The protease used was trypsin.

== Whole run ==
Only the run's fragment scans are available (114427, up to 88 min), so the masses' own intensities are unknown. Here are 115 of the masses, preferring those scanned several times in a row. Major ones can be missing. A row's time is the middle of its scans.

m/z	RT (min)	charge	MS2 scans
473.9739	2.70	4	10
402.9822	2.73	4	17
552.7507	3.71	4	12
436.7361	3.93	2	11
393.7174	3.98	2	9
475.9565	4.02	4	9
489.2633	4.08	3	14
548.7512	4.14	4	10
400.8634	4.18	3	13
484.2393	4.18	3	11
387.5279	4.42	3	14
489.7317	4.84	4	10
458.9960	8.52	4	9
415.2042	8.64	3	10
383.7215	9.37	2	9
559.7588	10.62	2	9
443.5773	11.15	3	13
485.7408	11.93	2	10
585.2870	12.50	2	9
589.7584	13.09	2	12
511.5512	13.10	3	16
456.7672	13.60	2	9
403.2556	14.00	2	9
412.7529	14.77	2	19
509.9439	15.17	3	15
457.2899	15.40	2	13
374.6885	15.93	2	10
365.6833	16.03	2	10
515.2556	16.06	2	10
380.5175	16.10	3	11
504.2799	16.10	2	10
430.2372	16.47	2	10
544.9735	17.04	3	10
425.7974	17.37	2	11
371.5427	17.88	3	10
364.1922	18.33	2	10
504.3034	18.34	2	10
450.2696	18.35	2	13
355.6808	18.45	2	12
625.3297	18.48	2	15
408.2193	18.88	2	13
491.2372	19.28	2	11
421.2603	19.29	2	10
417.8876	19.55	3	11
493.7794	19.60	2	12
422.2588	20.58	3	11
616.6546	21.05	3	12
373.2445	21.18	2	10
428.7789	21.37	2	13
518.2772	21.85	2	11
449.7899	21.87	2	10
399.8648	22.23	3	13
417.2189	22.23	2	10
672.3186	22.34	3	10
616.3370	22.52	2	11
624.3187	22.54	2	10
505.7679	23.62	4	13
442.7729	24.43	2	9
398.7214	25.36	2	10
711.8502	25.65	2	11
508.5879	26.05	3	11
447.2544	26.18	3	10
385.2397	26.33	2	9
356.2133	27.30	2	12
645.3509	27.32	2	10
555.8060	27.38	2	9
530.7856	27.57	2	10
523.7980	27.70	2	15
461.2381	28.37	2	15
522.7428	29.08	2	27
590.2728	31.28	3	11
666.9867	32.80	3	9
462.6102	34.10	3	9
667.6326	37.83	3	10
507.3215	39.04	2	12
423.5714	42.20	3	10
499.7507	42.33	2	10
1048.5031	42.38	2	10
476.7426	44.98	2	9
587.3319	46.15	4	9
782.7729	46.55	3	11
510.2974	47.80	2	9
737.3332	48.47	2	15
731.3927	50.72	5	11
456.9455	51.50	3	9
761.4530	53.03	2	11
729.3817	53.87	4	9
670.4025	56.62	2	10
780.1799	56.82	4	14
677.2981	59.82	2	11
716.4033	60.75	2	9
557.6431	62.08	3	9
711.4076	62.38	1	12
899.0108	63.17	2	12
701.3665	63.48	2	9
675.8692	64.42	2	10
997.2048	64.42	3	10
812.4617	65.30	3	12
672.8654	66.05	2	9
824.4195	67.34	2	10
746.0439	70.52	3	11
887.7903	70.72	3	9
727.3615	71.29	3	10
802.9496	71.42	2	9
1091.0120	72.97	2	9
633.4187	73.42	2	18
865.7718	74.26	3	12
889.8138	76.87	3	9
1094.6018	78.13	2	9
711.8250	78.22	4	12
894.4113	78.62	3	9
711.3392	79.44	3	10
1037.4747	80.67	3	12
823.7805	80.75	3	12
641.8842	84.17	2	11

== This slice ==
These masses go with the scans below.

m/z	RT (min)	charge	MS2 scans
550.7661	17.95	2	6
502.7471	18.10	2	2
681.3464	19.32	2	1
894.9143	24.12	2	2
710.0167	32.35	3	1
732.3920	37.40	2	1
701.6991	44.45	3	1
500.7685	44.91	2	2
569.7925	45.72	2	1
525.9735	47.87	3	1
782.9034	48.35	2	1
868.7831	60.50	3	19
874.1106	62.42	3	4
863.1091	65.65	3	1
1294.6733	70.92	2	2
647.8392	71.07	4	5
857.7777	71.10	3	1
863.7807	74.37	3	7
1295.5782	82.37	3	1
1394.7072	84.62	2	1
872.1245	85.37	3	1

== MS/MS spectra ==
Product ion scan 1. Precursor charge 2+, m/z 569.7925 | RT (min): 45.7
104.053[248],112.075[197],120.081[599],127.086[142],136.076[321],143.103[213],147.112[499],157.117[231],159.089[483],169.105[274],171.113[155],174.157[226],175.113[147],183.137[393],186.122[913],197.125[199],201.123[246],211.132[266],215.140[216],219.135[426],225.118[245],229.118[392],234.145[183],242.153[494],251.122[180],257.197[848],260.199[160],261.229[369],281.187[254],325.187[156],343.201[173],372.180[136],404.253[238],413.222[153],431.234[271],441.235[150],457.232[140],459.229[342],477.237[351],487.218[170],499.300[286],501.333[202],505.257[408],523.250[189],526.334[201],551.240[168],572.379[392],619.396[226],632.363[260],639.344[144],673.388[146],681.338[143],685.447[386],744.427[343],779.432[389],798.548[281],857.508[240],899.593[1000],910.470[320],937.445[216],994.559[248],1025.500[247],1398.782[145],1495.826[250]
Peptide matches:
  LDMFEVGISK (0.99)
Fragment annotation: 147.112: y1 +K; 234.145: y2 +S; 404.253: y4 +GI; 632.363: y6 +EV; 779.432: y7 +F; 910.470: y8 +M; 1025.500: y9 +D; 229.118: b2 +LD; 201.123: a2; 104.053: Imm-M; 120.081: Imm-F

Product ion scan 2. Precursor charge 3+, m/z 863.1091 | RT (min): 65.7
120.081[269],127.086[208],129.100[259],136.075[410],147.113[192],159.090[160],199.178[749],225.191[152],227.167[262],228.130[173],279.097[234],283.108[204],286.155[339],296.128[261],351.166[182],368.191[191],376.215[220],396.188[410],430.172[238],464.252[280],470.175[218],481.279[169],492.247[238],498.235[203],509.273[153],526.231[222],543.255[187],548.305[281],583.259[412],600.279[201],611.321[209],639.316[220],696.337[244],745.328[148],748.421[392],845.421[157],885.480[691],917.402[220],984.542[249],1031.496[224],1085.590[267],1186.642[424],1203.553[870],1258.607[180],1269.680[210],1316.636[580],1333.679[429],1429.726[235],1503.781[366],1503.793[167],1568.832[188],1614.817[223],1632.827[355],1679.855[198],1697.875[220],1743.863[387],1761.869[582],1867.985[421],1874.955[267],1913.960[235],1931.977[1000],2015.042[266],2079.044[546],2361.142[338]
Peptide matches:
  IIN(-17.03)NAFGIEEGLM(+15.99)TTVHSITATQK (0.35)
  IINN(-17.03)AFGIEEGLM(+15.99)TTVHSITATQK (0.35)
Fragment annotation for the leading candidate: 147.113: y1 +K; 376.215: y3 +TQ; 548.305: y5 +TA; 748.421: y7 +SI; 885.480: y8 +H; 984.542: y9 +V; 1085.590: y10 +T; 1186.642: y11 +T; 1333.679: y12 +M(+15.99); 1503.781: y14 +GL; 1632.827: y15 +E; 1761.869: y16 +E; 1874.955: y17 +I; 1931.977: y18 +G; 2079.044: y19 +F; 2361.142: y22 +N(-17.03)NA; 509.273: b5; 1269.680: y12-CH4SO; 1429.726: y13-NH3; 1568.832: y15-CH4SO; 1614.817: y15-H2O; 1697.875: y16-CH4SO; 1743.863: y16-H2O; 1867.985: y18-CH4SO; 1913.960: y18-H2O; 2015.042: y19-CH4SO; 492.247: b5-NH3; 639.316: b6-NH3; 696.337: b7-NH3; 199.178: a2; 481.279: a5; 396.188: int. IN(-17.03)NA; 430.172: int. N(-17.03)NAF; 120.081: Imm-F

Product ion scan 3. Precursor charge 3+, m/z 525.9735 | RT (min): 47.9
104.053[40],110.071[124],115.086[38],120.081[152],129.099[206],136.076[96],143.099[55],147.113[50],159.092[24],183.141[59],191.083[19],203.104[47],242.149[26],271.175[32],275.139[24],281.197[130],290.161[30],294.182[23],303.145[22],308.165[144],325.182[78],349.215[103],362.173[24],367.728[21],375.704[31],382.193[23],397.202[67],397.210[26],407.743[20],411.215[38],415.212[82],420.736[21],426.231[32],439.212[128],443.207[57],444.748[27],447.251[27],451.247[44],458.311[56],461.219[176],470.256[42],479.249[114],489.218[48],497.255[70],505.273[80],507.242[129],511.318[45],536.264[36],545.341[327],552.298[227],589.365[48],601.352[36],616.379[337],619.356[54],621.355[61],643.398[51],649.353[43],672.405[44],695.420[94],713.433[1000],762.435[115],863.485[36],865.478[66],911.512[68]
Peptide matches:
  GIHMLPLTPASGLIR (0.99)
Fragment annotation: 458.311: y4; 545.341: y5 +S; 616.379: y6 +A; 713.433: y7 +P; 407.743: y8²⁺ +T; 439.212: b4; 552.298: b5 +L; 649.353: b6 +P; 325.182: b6²⁺; 762.435: b7 +L; 863.485: b8 +T; 271.175: y2-NH3; 695.420: y7-H2O; 290.161: b3-H2O; 411.215: a4; 621.355: a6; 382.193: int. IHM; 104.053: Imm-M; 110.071: Imm-H

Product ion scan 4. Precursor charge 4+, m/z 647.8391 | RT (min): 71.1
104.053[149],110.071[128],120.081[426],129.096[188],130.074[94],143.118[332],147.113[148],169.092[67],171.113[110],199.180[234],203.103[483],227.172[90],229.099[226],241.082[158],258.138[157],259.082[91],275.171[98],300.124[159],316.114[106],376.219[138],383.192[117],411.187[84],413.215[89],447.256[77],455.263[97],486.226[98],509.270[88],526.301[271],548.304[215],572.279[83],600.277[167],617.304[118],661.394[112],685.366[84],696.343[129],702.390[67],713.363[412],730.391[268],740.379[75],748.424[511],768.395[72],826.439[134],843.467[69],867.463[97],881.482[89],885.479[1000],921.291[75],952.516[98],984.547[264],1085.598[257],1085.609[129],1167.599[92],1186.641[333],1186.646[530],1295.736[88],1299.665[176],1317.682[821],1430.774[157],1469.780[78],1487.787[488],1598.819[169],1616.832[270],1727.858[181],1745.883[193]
Peptide matches:
  IINNAFGIEEGLMTTVHSITATQK (0.99)
Fragment annotation: 147.113: y1 +K; 275.171: y2 +Q; 376.219: y3 +T; 447.256: y4 +A; 548.304: y5 +T; 661.394: y6 +I; 748.424: y7 +S; 885.479: y8 +H; 984.547: y9 +V; 1085.598: y10 +T; 1186.641: y11 +T; 1317.682: y12 +M; 1430.774: y13 +L; 1487.787: y14 +G; 1616.832: y15 +E; 1745.883: y16 +E; 227.172: b2 +II; 455.263: b4 +NN; 526.301: b5 +A; 730.391: b7 +FG; 843.467: b8 +I; 867.463: y8-H2O; 1299.665: y12-H2O; 1469.780: y14-H2O; 1598.819: y15-H2O; 1727.858: y16-H2O; 509.270: b5-NH3; 713.363: b7-NH3; 826.439: b8-NH3; 199.180: a2; 702.390: a7; 143.118: int. GI-CO; 171.113: int. GI; 203.103: int. TT; 316.114: int. EEG; 413.215: int. INNA; 104.053: Imm-M; 110.071: Imm-H; 120.081: Imm-F

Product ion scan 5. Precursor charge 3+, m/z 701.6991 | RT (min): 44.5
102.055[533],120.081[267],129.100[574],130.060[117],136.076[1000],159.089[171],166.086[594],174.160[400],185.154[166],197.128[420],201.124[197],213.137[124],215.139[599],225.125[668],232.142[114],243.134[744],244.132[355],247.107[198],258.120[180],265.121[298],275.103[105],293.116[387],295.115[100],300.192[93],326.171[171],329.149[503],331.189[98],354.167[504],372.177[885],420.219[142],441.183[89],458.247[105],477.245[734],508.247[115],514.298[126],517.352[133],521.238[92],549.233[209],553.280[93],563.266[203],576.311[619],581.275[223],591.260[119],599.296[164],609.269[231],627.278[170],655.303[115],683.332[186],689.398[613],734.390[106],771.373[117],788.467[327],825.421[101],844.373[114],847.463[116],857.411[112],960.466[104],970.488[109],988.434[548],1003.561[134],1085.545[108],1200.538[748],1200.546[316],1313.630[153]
Peptide matches:
  DAGLQKEDIDDIVLVGGSTR picked at isotope +2 (0.90)
Fragment annotation: 420.219: y4; 477.245: y5 +G; 576.311: y6 +V; 689.398: y7 +L; 788.467: y8 +V; 857.411: b8; 970.488: b9 +I; 1200.538: b11 +DD; 1313.630: b12 +I; 102.055: Imm-E

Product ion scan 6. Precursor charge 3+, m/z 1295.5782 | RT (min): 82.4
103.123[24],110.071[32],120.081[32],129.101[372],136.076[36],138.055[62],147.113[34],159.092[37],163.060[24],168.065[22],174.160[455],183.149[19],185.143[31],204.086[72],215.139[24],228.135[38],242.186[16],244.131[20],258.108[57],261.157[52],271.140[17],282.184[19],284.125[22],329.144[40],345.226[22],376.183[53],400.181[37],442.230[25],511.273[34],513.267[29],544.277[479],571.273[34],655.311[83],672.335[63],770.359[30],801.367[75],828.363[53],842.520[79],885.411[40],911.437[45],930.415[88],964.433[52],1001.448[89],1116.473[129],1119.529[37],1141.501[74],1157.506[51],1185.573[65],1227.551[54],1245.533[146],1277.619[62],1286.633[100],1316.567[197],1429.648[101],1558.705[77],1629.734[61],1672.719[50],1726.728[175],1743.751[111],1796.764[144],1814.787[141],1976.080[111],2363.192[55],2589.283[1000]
Peptide matches:
  QGWGDDEKELEQEQAAIADAAAELAEDAEEQPADNK (0.99)
Fragment annotation: 147.113: y1 +K; 261.157: y2 +N; 376.183: y3 +D; 544.277: y5 +PA; 672.335: y6 +Q; 801.367: y7 +E; 930.415: y8 +E; 1001.448: y9 +A; 1116.473: y10 +D; 1245.533: y11 +E; 1316.567: y12 +A; 1429.648: y13 +L; 1558.705: y14 +E; 1629.734: y15 +A; 1672.719: b14; 1743.751: b15 +A; 1814.787: b16 +A; 964.433: b17²⁺ +I; 129.101: y1-H2O; 244.131: y2-NH3; 655.311: y6-NH3; 1141.501: b10-NH3; 1726.728: b15-NH3; 1796.764: b16-H2O; 258.108: int. EQ; 271.140: int. QAA; 284.125: int. PAD; 329.144: int. EQA; 400.181: int. EQAA; 159.092: Imm-W

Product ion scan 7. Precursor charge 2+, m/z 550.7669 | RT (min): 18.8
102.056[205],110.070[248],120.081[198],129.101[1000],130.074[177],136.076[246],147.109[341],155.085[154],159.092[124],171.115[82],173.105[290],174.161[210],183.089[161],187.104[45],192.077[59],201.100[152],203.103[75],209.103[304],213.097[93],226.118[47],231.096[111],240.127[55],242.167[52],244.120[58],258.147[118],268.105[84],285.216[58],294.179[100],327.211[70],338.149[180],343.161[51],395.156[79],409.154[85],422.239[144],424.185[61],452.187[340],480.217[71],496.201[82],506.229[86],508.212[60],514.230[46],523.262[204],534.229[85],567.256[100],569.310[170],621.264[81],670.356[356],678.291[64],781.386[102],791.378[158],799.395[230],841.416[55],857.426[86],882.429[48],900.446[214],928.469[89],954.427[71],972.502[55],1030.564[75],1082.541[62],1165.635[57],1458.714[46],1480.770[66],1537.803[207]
Peptide matches:
  EATETFFQK (0.99)
Fragment annotation: 422.239: y3 +FQK; 569.310: y4 +F; 670.356: y5 +T; 799.395: y6 +E; 900.446: y7 +T; 954.427: b8; 129.101: y1-H2O; 258.147: y2-NH3; 781.386: y6-H2O; 882.429: y7-H2O; 102.056: a1; 120.081: Imm-F

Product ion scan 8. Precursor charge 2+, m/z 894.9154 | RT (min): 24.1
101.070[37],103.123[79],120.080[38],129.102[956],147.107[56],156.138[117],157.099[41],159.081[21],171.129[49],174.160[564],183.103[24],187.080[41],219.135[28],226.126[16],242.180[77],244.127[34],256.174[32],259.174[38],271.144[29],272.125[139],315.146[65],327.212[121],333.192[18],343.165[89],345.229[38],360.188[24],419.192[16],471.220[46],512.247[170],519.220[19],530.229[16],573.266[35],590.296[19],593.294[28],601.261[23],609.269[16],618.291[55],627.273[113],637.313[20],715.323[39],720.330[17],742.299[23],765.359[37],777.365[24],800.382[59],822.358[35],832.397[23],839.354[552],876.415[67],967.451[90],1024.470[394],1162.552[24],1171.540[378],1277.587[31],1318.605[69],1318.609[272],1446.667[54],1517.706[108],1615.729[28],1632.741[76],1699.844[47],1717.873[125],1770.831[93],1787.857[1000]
Peptide matches:
  GVDAQFFGKPDDYSSR (0.99)
Fragment annotation: 512.247: y4; 627.273: y5 +D; 742.299: y6 +D; 839.354: y7 +P; 967.451: y8 +K; 1024.470: y9 +G; 1171.540: y10 +F; 1318.605: y11 +F; 1446.667: y12 +Q; 1517.706: y13 +A; 1632.741: y14 +D; 157.099: b2 +GV; 272.125: b3 +D; 343.165: b4 +A; 471.220: b5 +Q; 618.291: b6 +F; 765.359: b7 +F; 1162.552: b11; 1277.587: b12 +D; 609.269: y5-H2O; 715.323: y12-NH3²⁺; 601.261: b6-NH3; 573.266: b11-NH3²⁺; 129.102: a2; 244.127: a3; 590.296: a6; 333.192: int. FGK; 101.070: Imm-Q; 120.080: Imm-F

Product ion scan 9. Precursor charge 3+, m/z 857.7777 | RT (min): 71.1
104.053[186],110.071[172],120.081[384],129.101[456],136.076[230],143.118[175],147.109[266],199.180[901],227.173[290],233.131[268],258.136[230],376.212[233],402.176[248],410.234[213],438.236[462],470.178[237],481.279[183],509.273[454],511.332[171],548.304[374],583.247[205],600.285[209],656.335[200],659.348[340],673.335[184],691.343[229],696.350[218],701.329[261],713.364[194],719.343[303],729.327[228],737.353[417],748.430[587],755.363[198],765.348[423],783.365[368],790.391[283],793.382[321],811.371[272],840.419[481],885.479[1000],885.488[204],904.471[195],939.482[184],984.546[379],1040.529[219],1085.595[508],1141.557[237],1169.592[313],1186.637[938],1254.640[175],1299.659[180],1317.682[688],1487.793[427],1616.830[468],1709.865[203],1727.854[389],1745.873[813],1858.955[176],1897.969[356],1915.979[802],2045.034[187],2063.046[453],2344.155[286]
Peptide matches:
  IIN(-17.03)NAFGIEEGLMTTVHSITATQK (0.35)
  IINN(-17.03)AFGIEEGLMTTVHSITATQK (0.35)
Fragment annotation for the leading candidate: 548.304: y5; 748.430: y7 +SI; 885.479: y8 +H; 984.546: y9 +V; 1085.595: y10 +T; 1186.637: y11 +T; 1317.682: y12 +M; 659.348: y12²⁺; 1487.793: y14 +GL; 1616.830: y15 +E; 1745.873: y16 +E; 1858.955: y17 +I; 1915.979: y18 +G; 2063.046: y19 +F; 227.173: b2 +II; 438.236: b4 +N(-17.03)N; 509.273: b5 +A; 656.335: b6 +F; 713.364: b7 +G; 1141.557: b11; 1254.640: b12 +L; 129.101: y1-H2O; 1299.659: y12-H2O; 1727.854: y16-H2O; 1897.969: y18-H2O; 2045.034: y19-H2O; 199.180: a2; 481.279: a5; 104.053: Imm-M; 110.071: Imm-H; 120.081: Imm-F

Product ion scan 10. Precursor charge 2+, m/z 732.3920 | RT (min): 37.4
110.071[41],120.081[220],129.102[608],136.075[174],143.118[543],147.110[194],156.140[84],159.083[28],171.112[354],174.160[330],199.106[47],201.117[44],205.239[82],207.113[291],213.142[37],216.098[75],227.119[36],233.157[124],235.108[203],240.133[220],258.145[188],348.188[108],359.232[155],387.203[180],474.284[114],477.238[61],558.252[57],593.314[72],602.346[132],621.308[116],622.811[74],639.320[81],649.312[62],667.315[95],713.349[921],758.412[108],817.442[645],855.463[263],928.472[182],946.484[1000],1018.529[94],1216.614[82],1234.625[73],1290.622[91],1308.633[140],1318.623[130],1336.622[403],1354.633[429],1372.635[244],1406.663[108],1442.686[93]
Peptide matches:
  AVSFIESQQDVLK (0.99)
Fragment annotation: 474.284: y4; 602.346: y5 +Q; 817.442: y7 +SQ; 946.484: y8 +E; 171.112: b2 +AV; 258.145: b3 +S; 129.102: y1-H2O; 928.472: y8-H2O; 240.133: b3-H2O; 387.203: b4-H2O; 143.118: a2; 348.188: int. SFI; 120.081: Imm-F

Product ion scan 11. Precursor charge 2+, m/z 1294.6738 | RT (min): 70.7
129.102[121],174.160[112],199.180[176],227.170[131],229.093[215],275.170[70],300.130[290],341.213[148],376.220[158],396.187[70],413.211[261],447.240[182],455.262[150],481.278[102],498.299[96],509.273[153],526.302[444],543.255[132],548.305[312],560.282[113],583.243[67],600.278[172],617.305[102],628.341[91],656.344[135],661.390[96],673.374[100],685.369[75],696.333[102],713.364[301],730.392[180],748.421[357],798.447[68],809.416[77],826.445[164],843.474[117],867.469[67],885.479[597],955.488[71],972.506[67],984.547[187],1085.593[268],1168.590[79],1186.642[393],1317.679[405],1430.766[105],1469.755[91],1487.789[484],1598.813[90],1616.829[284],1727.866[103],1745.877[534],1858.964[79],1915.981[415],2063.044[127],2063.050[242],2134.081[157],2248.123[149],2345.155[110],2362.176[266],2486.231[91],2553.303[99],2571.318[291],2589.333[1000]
The same neutral mass as scan 4, in a different charge state and at about the same time. The peaks in common include scan 4's y9, y10, y11, y12, y13, y14, y15 and y16.
Peptide matches:
  IINNAFGIEEGLMTTVHSITATQK (0.99)
Fragment annotation: 275.170: y2 +QK; 376.220: y3 +T; 548.305: y5 +TA; 661.390: y6 +I; 748.421: y7 +S; 885.479: y8 +H; 984.547: y9 +V; 1085.593: y10 +T; 1186.642: y11 +T; 1317.679: y12 +M; 1430.766: y13 +L; 1487.789: y14 +G; 1616.829: y15 +E; 1745.877: y16 +E; 1858.964: y17 +I; 1915.981: y18 +G; 2063.050: y19 +F; 2134.081: y20 +A; 2248.123: y21 +N; 2362.176: y22 +N; 455.262: b4; 526.302: b5 +A; 673.374: b6 +F; 730.392: b7 +G; 843.474: b8 +I; 972.506: b9 +E; 129.102: y1-H2O; 867.469: y8-H2O; 1598.813: y15-H2O; 1727.866: y16-H2O; 2345.155: y22-NH3; 509.273: b5-NH3; 656.344: b6-NH3; 713.364: b7-NH3; 826.445: b8-NH3; 955.488: b9-NH3; 199.180: a2; 229.093: int. NN; 300.130: int. NNA

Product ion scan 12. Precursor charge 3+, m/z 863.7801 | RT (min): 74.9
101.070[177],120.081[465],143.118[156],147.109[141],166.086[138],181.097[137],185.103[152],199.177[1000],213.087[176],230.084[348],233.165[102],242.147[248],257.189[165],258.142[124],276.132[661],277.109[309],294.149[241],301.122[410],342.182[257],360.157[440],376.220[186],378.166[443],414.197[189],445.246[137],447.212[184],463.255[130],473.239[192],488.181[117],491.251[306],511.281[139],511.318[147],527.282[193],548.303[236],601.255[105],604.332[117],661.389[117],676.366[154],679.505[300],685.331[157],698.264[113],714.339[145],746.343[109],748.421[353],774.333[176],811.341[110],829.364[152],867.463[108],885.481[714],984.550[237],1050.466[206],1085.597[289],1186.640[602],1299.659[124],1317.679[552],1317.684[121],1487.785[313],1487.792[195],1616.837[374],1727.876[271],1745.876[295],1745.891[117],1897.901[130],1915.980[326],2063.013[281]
Peptide matches:
  IINN(+0.98)AFGIEEGLMTTVHSITATQK (0.50)
  IIN(+0.98)NAFGIEEGLMTTVHSITATQK (0.50)
Fragment annotation for the leading candidate: 376.220: y3 +TQK; 548.303: y5 +TA; 661.389: y6 +I; 748.421: y7 +S; 885.481: y8 +H; 984.550: y9 +V; 1085.597: y10 +T; 1186.640: y11 +T; 1317.684: y12 +M; 1487.785: y14 +GL; 1616.837: y15 +E; 1745.876: y16 +E; 1915.980: y18 +GI; 527.282: b5; 258.142: y2-NH3; 867.463: y8-H2O; 1727.876: y16-H2O; 714.339: b7-NH3; 199.177: a2; 276.132: int. AFG; 414.197: int. INN(+0.98)A; 101.070: Imm-Q; 120.081: Imm-F

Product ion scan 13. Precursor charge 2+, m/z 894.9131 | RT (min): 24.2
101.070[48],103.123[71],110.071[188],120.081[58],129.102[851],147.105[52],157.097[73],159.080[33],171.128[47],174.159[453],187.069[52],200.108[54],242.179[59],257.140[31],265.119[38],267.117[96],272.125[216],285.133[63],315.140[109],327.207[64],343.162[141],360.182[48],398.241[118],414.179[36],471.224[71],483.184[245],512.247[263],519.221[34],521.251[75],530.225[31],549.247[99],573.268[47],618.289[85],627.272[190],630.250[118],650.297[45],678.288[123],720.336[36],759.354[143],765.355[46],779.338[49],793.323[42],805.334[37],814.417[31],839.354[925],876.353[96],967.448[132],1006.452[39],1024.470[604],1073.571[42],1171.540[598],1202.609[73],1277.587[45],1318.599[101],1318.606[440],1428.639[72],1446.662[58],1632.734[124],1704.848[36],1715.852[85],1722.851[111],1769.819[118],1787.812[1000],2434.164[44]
The same precursor as scan 8 and at about the same time. Recurring here: scan 8's y5, y7, y8, y9, y10, y11, y12 and y14.
Peptide matches:
  GVDAQFFGKPDDYSSR (0.99)
Fragment annotation: 512.247: y4; 627.272: y5 +D; 839.354: y7 +PD; 967.448: y8 +K; 1024.470: y9 +G; 1171.540: y10 +F; 1318.606: y11 +F; 1446.662: y12 +Q; 759.354: y13²⁺ +A; 1632.734: y14 +D; 157.097: b2 +GV; 272.125: b3 +D; 343.162: b4 +A; 471.224: b5 +Q; 618.289: b6 +F; 765.355: b7 +F; 1277.587: b12; 1006.452: y9-H2O; 573.268: b11-NH3²⁺; 129.102: a2; 101.070: Imm-Q; 120.081: Imm-F

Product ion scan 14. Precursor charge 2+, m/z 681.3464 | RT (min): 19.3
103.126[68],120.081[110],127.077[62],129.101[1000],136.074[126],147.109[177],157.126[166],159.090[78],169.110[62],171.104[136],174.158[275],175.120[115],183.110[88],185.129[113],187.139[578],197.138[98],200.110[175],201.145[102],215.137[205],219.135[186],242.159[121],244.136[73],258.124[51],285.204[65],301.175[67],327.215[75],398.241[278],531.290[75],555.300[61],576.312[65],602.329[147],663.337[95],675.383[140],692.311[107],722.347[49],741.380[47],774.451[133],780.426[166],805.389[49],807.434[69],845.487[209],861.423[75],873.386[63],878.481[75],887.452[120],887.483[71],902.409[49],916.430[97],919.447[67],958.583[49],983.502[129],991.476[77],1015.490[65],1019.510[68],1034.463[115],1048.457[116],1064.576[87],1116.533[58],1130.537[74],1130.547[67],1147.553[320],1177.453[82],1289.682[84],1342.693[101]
Peptide matches:
  TILDNIHEGHVN (0.90)
Fragment annotation: 692.311: y6; 805.389: y7 +I; 919.447: y8 +N; 1034.463: y9 +D; 1147.553: y10 +L; 215.137: b2 +TI; 807.434: b7; 1130.547: b10 +EGH; 902.409: y8-NH3; 1130.537: y10-NH3

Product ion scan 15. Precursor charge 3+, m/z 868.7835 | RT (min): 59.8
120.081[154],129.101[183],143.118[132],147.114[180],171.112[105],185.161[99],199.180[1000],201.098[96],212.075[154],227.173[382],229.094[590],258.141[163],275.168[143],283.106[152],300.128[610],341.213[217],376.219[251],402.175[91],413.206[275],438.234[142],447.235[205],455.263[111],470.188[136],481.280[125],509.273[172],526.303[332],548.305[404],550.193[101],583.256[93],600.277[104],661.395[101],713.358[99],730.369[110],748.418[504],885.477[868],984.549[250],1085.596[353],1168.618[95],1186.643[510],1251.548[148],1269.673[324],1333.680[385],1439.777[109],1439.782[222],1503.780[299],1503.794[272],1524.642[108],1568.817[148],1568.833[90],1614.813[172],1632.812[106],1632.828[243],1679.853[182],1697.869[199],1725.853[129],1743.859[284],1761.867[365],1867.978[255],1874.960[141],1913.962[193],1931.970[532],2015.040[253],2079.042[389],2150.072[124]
Compared with scan 11, this peptide measures about 16.00 Da heavier. The peaks in common include that scan's y3, y5, y6, y7, y8, y9, y10 and y11. Shifted by that mass: that scan's y12 to 1333.680, y14 to 1503.780, y15 to 1632.828, y16 to 1761.867, y17 to 1874.960.
Peptide matches:
  IINNAFGIEEGLM(+15.99)TTVHSITATQK (0.99)
Fragment annotation: 147.114: y1 +K; 275.168: y2 +Q; 376.219: y3 +T; 548.305: y5 +TA; 661.395: y6 +I; 748.418: y7 +S; 885.477: y8 +H; 984.549: y9 +V; 1085.596: y10 +T; 1186.643: y11 +T; 1333.680: y12 +M(+15.99); 1503.780: y14 +GL; 1632.828: y15 +E; 1761.867: y16 +E; 1874.960: y17 +I; 1931.970: y18 +G; 2079.042: y19 +F; 2150.072: y20 +A; 227.173: b2 +II; 341.213: b3 +N; 455.263: b4 +N; 526.303: b5 +A; 129.101: y1-H2O; 258.141: y2-NH3; 1168.618: y11-H2O; 1269.673: y12-CH4SO; 1439.782: y14-CH4SO; 1568.833: y15-CH4SO; 1614.813: y15-H2O; 1697.869: y16-CH4SO; 1743.859: y16-H2O; 1867.978: y18-CH4SO; 1913.962: y18-H2O; 2015.040: y19-CH4SO; 438.234: b4-NH3; 509.273: b5-NH3; 713.358: b7-NH3; 199.180: a2; 143.118: int. GI-CO; 171.112: int. GI; 201.098: int. NN-CO; 229.094: int. NN; 300.128: int. NNA; 120.081: Imm-F

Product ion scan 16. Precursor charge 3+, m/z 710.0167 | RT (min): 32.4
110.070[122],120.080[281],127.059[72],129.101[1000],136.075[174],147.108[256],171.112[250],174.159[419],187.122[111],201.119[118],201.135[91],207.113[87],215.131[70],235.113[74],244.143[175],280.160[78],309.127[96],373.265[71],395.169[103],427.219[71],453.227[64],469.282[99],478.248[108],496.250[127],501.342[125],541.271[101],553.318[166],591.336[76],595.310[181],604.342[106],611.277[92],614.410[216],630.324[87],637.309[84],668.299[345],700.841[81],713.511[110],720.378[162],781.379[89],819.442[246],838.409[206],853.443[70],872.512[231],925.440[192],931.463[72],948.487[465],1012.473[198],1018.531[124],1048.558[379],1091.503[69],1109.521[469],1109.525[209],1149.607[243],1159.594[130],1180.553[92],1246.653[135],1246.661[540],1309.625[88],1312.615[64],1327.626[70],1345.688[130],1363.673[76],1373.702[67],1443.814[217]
Peptide matches:
  TKEVVDFQAPSSGLGDYTGR picked at isotope +1 (0.90)
Fragment annotation: 496.250: y4; 611.277: y5 +D; 668.299: y6 +G; 781.379: y7 +L; 838.409: y8 +G; 925.440: y9 +S; 1012.473: y10 +S; 1109.521: y11 +P; 1180.553: y12 +A; 1018.531: b9; 478.248: y4-H2O; 1091.503: y11-H2O; 120.080: Imm-F; 136.075: Imm-Y

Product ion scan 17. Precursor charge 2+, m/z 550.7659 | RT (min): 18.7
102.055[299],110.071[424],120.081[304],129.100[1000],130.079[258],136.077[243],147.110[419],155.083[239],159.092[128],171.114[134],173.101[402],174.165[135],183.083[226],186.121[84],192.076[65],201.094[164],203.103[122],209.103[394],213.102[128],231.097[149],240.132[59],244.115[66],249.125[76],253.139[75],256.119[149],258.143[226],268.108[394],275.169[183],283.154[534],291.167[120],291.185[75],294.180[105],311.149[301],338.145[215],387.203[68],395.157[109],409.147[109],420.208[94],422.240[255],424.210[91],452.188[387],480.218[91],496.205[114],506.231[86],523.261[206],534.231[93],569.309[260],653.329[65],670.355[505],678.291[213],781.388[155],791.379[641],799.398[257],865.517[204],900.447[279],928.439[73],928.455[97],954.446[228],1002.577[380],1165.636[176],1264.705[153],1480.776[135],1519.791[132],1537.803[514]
Same precursor as scan 7 and at about the same time. Recurring here: that scan's y3, y4, y5, y6 and y7.
Peptide matches:
  EATETFFQK (0.99)
Fragment annotation: 147.110: y1 +K; 275.169: y2 +Q; 422.240: y3 +F; 569.309: y4 +F; 670.355: y5 +T; 799.398: y6 +E; 900.447: y7 +T; 129.100: y1-H2O; 258.143: y2-NH3; 653.329: y5-NH3; 781.388: y6-H2O; 954.446: y8-NH3; 102.055: a1; 120.081: Imm-F

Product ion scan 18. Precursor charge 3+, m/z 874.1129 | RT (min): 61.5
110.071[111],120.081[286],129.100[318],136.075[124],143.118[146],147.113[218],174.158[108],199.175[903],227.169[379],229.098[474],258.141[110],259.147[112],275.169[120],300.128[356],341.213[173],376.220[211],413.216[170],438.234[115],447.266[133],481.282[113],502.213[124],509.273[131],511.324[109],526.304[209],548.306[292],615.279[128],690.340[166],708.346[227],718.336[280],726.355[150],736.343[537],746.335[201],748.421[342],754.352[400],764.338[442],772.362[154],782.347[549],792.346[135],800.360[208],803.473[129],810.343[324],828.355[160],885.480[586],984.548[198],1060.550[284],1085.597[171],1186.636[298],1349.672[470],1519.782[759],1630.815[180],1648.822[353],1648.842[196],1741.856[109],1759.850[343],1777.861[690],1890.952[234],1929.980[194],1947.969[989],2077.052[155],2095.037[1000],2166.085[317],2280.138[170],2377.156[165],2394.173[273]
Against scan 11, the neutral mass is about 31.98 Da heavier. Shared peaks include that scan's y2, y3, y5, y7, y8, y9, y10 and y11. Shifted by that mass: that scan's y12 to 1349.672, y14 to 1519.782, y15 to 1648.822, y16 to 1777.861, y17 to 1890.952.
Peptide matches:
  IINNAFGIEEGLM(+31.99)TTVHSITATQK (0.90)
Fragment annotation: 147.113: y1 +K; 275.169: y2 +Q; 376.220: y3 +T; 548.306: y5 +TA; 748.421: y7 +SI; 885.480: y8 +H; 984.548: y9 +V; 1085.597: y10 +T; 1186.636: y11 +T; 1349.672: y12 +M(+31.99); 1519.782: y14 +GL; 1648.822: y15 +E; 1777.861: y16 +E; 1890.952: y17 +I; 1947.969: y18 +G; 2095.037: y19 +F; 2166.085: y20 +A; 2280.138: y21 +N; 2394.173: y22 +N; 341.213: b3 +IIN; 526.304: b5 +NA; 258.141: y2-NH3; 1630.815: y15-H2O; 1759.850: y16-H2O; 1929.980: y18-H2O; 2077.052: y19-H2O; 2377.156: y22-NH3; 438.234: b4-NH3; 509.273: b5-NH3; 300.128: int. NNA; 413.216: int. INNA; 110.071: Imm-H; 120.081: Imm-F

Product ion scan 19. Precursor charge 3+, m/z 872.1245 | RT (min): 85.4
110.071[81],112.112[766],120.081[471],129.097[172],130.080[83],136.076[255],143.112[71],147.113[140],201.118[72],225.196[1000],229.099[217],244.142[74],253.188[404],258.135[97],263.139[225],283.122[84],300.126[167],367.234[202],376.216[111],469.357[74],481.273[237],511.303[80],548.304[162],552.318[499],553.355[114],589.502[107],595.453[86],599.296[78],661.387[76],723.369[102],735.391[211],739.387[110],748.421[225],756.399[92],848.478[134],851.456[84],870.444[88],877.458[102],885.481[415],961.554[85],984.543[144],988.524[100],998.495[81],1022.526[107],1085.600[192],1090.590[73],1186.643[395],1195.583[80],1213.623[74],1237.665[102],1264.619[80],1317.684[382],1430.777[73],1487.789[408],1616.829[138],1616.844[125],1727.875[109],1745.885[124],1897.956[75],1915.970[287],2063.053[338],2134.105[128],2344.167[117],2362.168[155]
Against scan 11, the neutral mass is about 26.02 Da heavier. Recurring here: scan 11's y13, y14, y15, y16, y18, y19, y20 and y22. Shifted by that mass: that scan's b4 to 481.273, b5 to 552.318, b7 to 756.399.
Peptide matches:
  (+26.02)-IINNAFGIEEGLMTTVHSITATQK (0.90)
Fragment annotation: 147.113: y1 +K; 376.216: y3 +TQ; 548.304: y5 +TA; 661.387: y6 +I; 748.421: y7 +S; 885.481: y8 +H; 984.543: y9 +V; 1085.600: y10 +T; 1186.643: y11 +T; 1317.684: y12 +M; 1430.777: y13 +L; 1487.789: y14 +G; 1616.829: y15 +E; 1745.885: y16 +E; 1915.970: y18 +GI; 2063.053: y19 +F; 2134.105: y20 +A; 2362.168: y22 +NN; 253.188: b2 +(+26.02)-II; 367.234: b3 +N; 481.273: b4 +N; 552.318: b5 +A; 756.399: b7 +FG; 735.391: y14-H2O²⁺; 1727.875: y16-H2O; 1897.956: y18-H2O; 2344.167: y22-H2O; 739.387: b7-NH3; 112.112: a1; 225.196: a2; 110.071: Imm-H; 120.081: Imm-F

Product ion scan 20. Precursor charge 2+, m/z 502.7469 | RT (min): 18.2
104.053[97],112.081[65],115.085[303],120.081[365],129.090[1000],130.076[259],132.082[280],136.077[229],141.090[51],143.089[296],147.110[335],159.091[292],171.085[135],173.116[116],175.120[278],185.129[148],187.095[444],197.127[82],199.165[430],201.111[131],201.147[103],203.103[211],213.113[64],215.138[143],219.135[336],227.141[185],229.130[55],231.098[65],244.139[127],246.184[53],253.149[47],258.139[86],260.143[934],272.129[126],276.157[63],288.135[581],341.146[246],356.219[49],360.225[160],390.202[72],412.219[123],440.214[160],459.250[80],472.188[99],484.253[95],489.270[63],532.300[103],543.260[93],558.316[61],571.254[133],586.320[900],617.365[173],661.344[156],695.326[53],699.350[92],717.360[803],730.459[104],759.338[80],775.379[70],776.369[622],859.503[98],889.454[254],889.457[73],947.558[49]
Peptide matches:
  TWMPENVK (0.99)
Fragment annotation: 147.110: y1 +K; 246.184: y2 +V; 360.225: y3 +N; 489.270: y4 +E; 586.320: y5 +P; 717.360: y6 +M; 288.135: b2 +TW; 699.350: y6-H2O; 260.143: a2; 341.146: int. PEN; 440.214: int. PENV; 472.188: int. MPEN; 104.053: Imm-M; 159.091: Imm-W

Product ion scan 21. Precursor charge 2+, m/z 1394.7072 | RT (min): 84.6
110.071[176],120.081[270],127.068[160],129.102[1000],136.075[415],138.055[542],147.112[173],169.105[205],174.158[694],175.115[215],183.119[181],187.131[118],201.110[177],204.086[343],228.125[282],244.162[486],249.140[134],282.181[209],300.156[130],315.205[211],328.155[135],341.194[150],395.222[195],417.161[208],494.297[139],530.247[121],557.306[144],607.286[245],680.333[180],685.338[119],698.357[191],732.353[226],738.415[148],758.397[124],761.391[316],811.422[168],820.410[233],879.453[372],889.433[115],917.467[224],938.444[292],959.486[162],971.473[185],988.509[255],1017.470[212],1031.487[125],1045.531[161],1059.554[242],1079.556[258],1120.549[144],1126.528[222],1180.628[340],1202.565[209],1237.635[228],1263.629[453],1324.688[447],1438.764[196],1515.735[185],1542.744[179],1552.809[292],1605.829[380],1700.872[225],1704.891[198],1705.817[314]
Peptide matches:
  LSEEAPALFQFDISSGNLQFYLAPK picked at isotope +3 (0.65)
  LSEEAPALFQ(+0.98)FDISSGNLQFYLAPK picked at isotope +2 (0.10)
Fragment annotation for the leading candidate: 147.112: y1 +K; 244.162: y2 +P; 315.205: y3 +A; 738.415: y6 +FYL; 1237.635: y11; 1324.688: y12 +S; 1552.809: y14 +DI; 530.247: b5; 811.422: b8 +PAL; 129.102: y1-H2O; 680.333: b7-H2O; 120.081: Imm-F; 136.075: Imm-Y

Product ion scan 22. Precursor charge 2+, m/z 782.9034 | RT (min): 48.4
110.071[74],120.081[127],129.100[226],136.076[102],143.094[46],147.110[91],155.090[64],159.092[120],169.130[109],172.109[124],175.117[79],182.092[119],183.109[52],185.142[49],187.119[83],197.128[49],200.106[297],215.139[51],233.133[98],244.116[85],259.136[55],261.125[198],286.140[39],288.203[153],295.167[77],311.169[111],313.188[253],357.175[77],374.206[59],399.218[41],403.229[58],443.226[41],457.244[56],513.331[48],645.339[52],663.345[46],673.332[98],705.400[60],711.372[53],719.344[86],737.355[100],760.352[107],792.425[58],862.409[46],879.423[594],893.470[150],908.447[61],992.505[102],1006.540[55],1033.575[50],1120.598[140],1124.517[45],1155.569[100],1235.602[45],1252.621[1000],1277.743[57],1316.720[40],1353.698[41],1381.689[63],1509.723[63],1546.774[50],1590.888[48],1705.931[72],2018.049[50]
Peptide matches:
  QAIPYIPTYDDLR (0.99)
Fragment annotation: 175.117: y1 +R; 288.203: y2 +L; 403.229: y3 +D; 879.423: y7; 992.505: y8 +I; 1155.569: y9 +Y; 1252.621: y10 +P; 313.188: b3 +QAI; 1235.602: y10-NH3; 182.092: b2-H2O; 172.109: a2; 261.125: int. PY; 374.206: int. IPY; 136.076: Imm-Y

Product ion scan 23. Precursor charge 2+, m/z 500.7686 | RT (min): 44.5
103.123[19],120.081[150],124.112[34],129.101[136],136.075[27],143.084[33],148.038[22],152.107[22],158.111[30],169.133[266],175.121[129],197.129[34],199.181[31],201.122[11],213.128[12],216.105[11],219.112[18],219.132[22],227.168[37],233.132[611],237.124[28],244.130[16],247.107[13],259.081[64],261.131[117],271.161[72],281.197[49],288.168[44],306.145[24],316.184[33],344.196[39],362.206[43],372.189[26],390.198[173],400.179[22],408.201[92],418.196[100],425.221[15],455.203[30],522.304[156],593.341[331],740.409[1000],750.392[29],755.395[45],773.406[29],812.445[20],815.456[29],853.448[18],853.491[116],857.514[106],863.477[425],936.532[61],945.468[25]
Peptide matches:
  M(+15.99)IFASFIR (0.98)
Fragment annotation: 175.121: y1 +R; 522.304: y4 +SFI; 593.341: y5 +A; 740.409: y6 +F; 853.491: y7 +I; 261.131: b2 +M(+15.99)I; 408.201: b3 +F; 288.168: y5-H2O²⁺; 197.129: b2-CH4SO; 344.196: b3-CH4SO; 233.132: a2; 219.112: int. FA; 306.145: int. FAS; 120.081: Imm-F

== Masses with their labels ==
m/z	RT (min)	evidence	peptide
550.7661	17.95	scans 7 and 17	EATETFFQK
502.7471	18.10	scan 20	TWMPENVK
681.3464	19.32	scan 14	TILDNIHEGHVN
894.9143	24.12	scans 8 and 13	GVDAQFFGKPDDYSSR
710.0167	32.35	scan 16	TKEVVDFQAPSSGLGDYTGR picked at isotope +1
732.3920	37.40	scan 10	AVSFIESQQDVLK
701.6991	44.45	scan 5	DAGLQKEDIDDIVLVGGSTR picked at isotope +2
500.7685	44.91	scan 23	M(+15.99)IFASFIR
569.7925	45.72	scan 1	LDMFEVGISK
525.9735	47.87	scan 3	GIHMLPLTPASGLIR
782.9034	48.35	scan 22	QAIPYIPTYDDLR
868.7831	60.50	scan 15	IINNAFGIEEGLM(+15.99)TTVHSITATQK
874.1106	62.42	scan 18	IINNAFGIEEGLM(+31.99)TTVHSITATQK
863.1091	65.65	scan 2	IIN(-17.03)NAFGIEEGLM(+15.99)TTVHSITATQK (only a guess)
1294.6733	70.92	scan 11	IINNAFGIEEGLMTTVHSITATQK
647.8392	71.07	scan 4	IINNAFGIEEGLMTTVHSITATQK
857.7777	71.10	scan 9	IIN(-17.03)NAFGIEEGLMTTVHSITATQK (only a guess)
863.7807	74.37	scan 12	IINN(+0.98)AFGIEEGLMTTVHSITATQK (site uncertain)
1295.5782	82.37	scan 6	QGWGDDEKELEQEQAAIADAAAELAEDAEEQPADNK
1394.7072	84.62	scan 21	LSEEAPALFQFDISSGNLQFYLAPK picked at isotope +3 (uncertain)
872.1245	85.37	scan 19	(+26.02)-IINNAFGIEEGLMTTVHSITATQK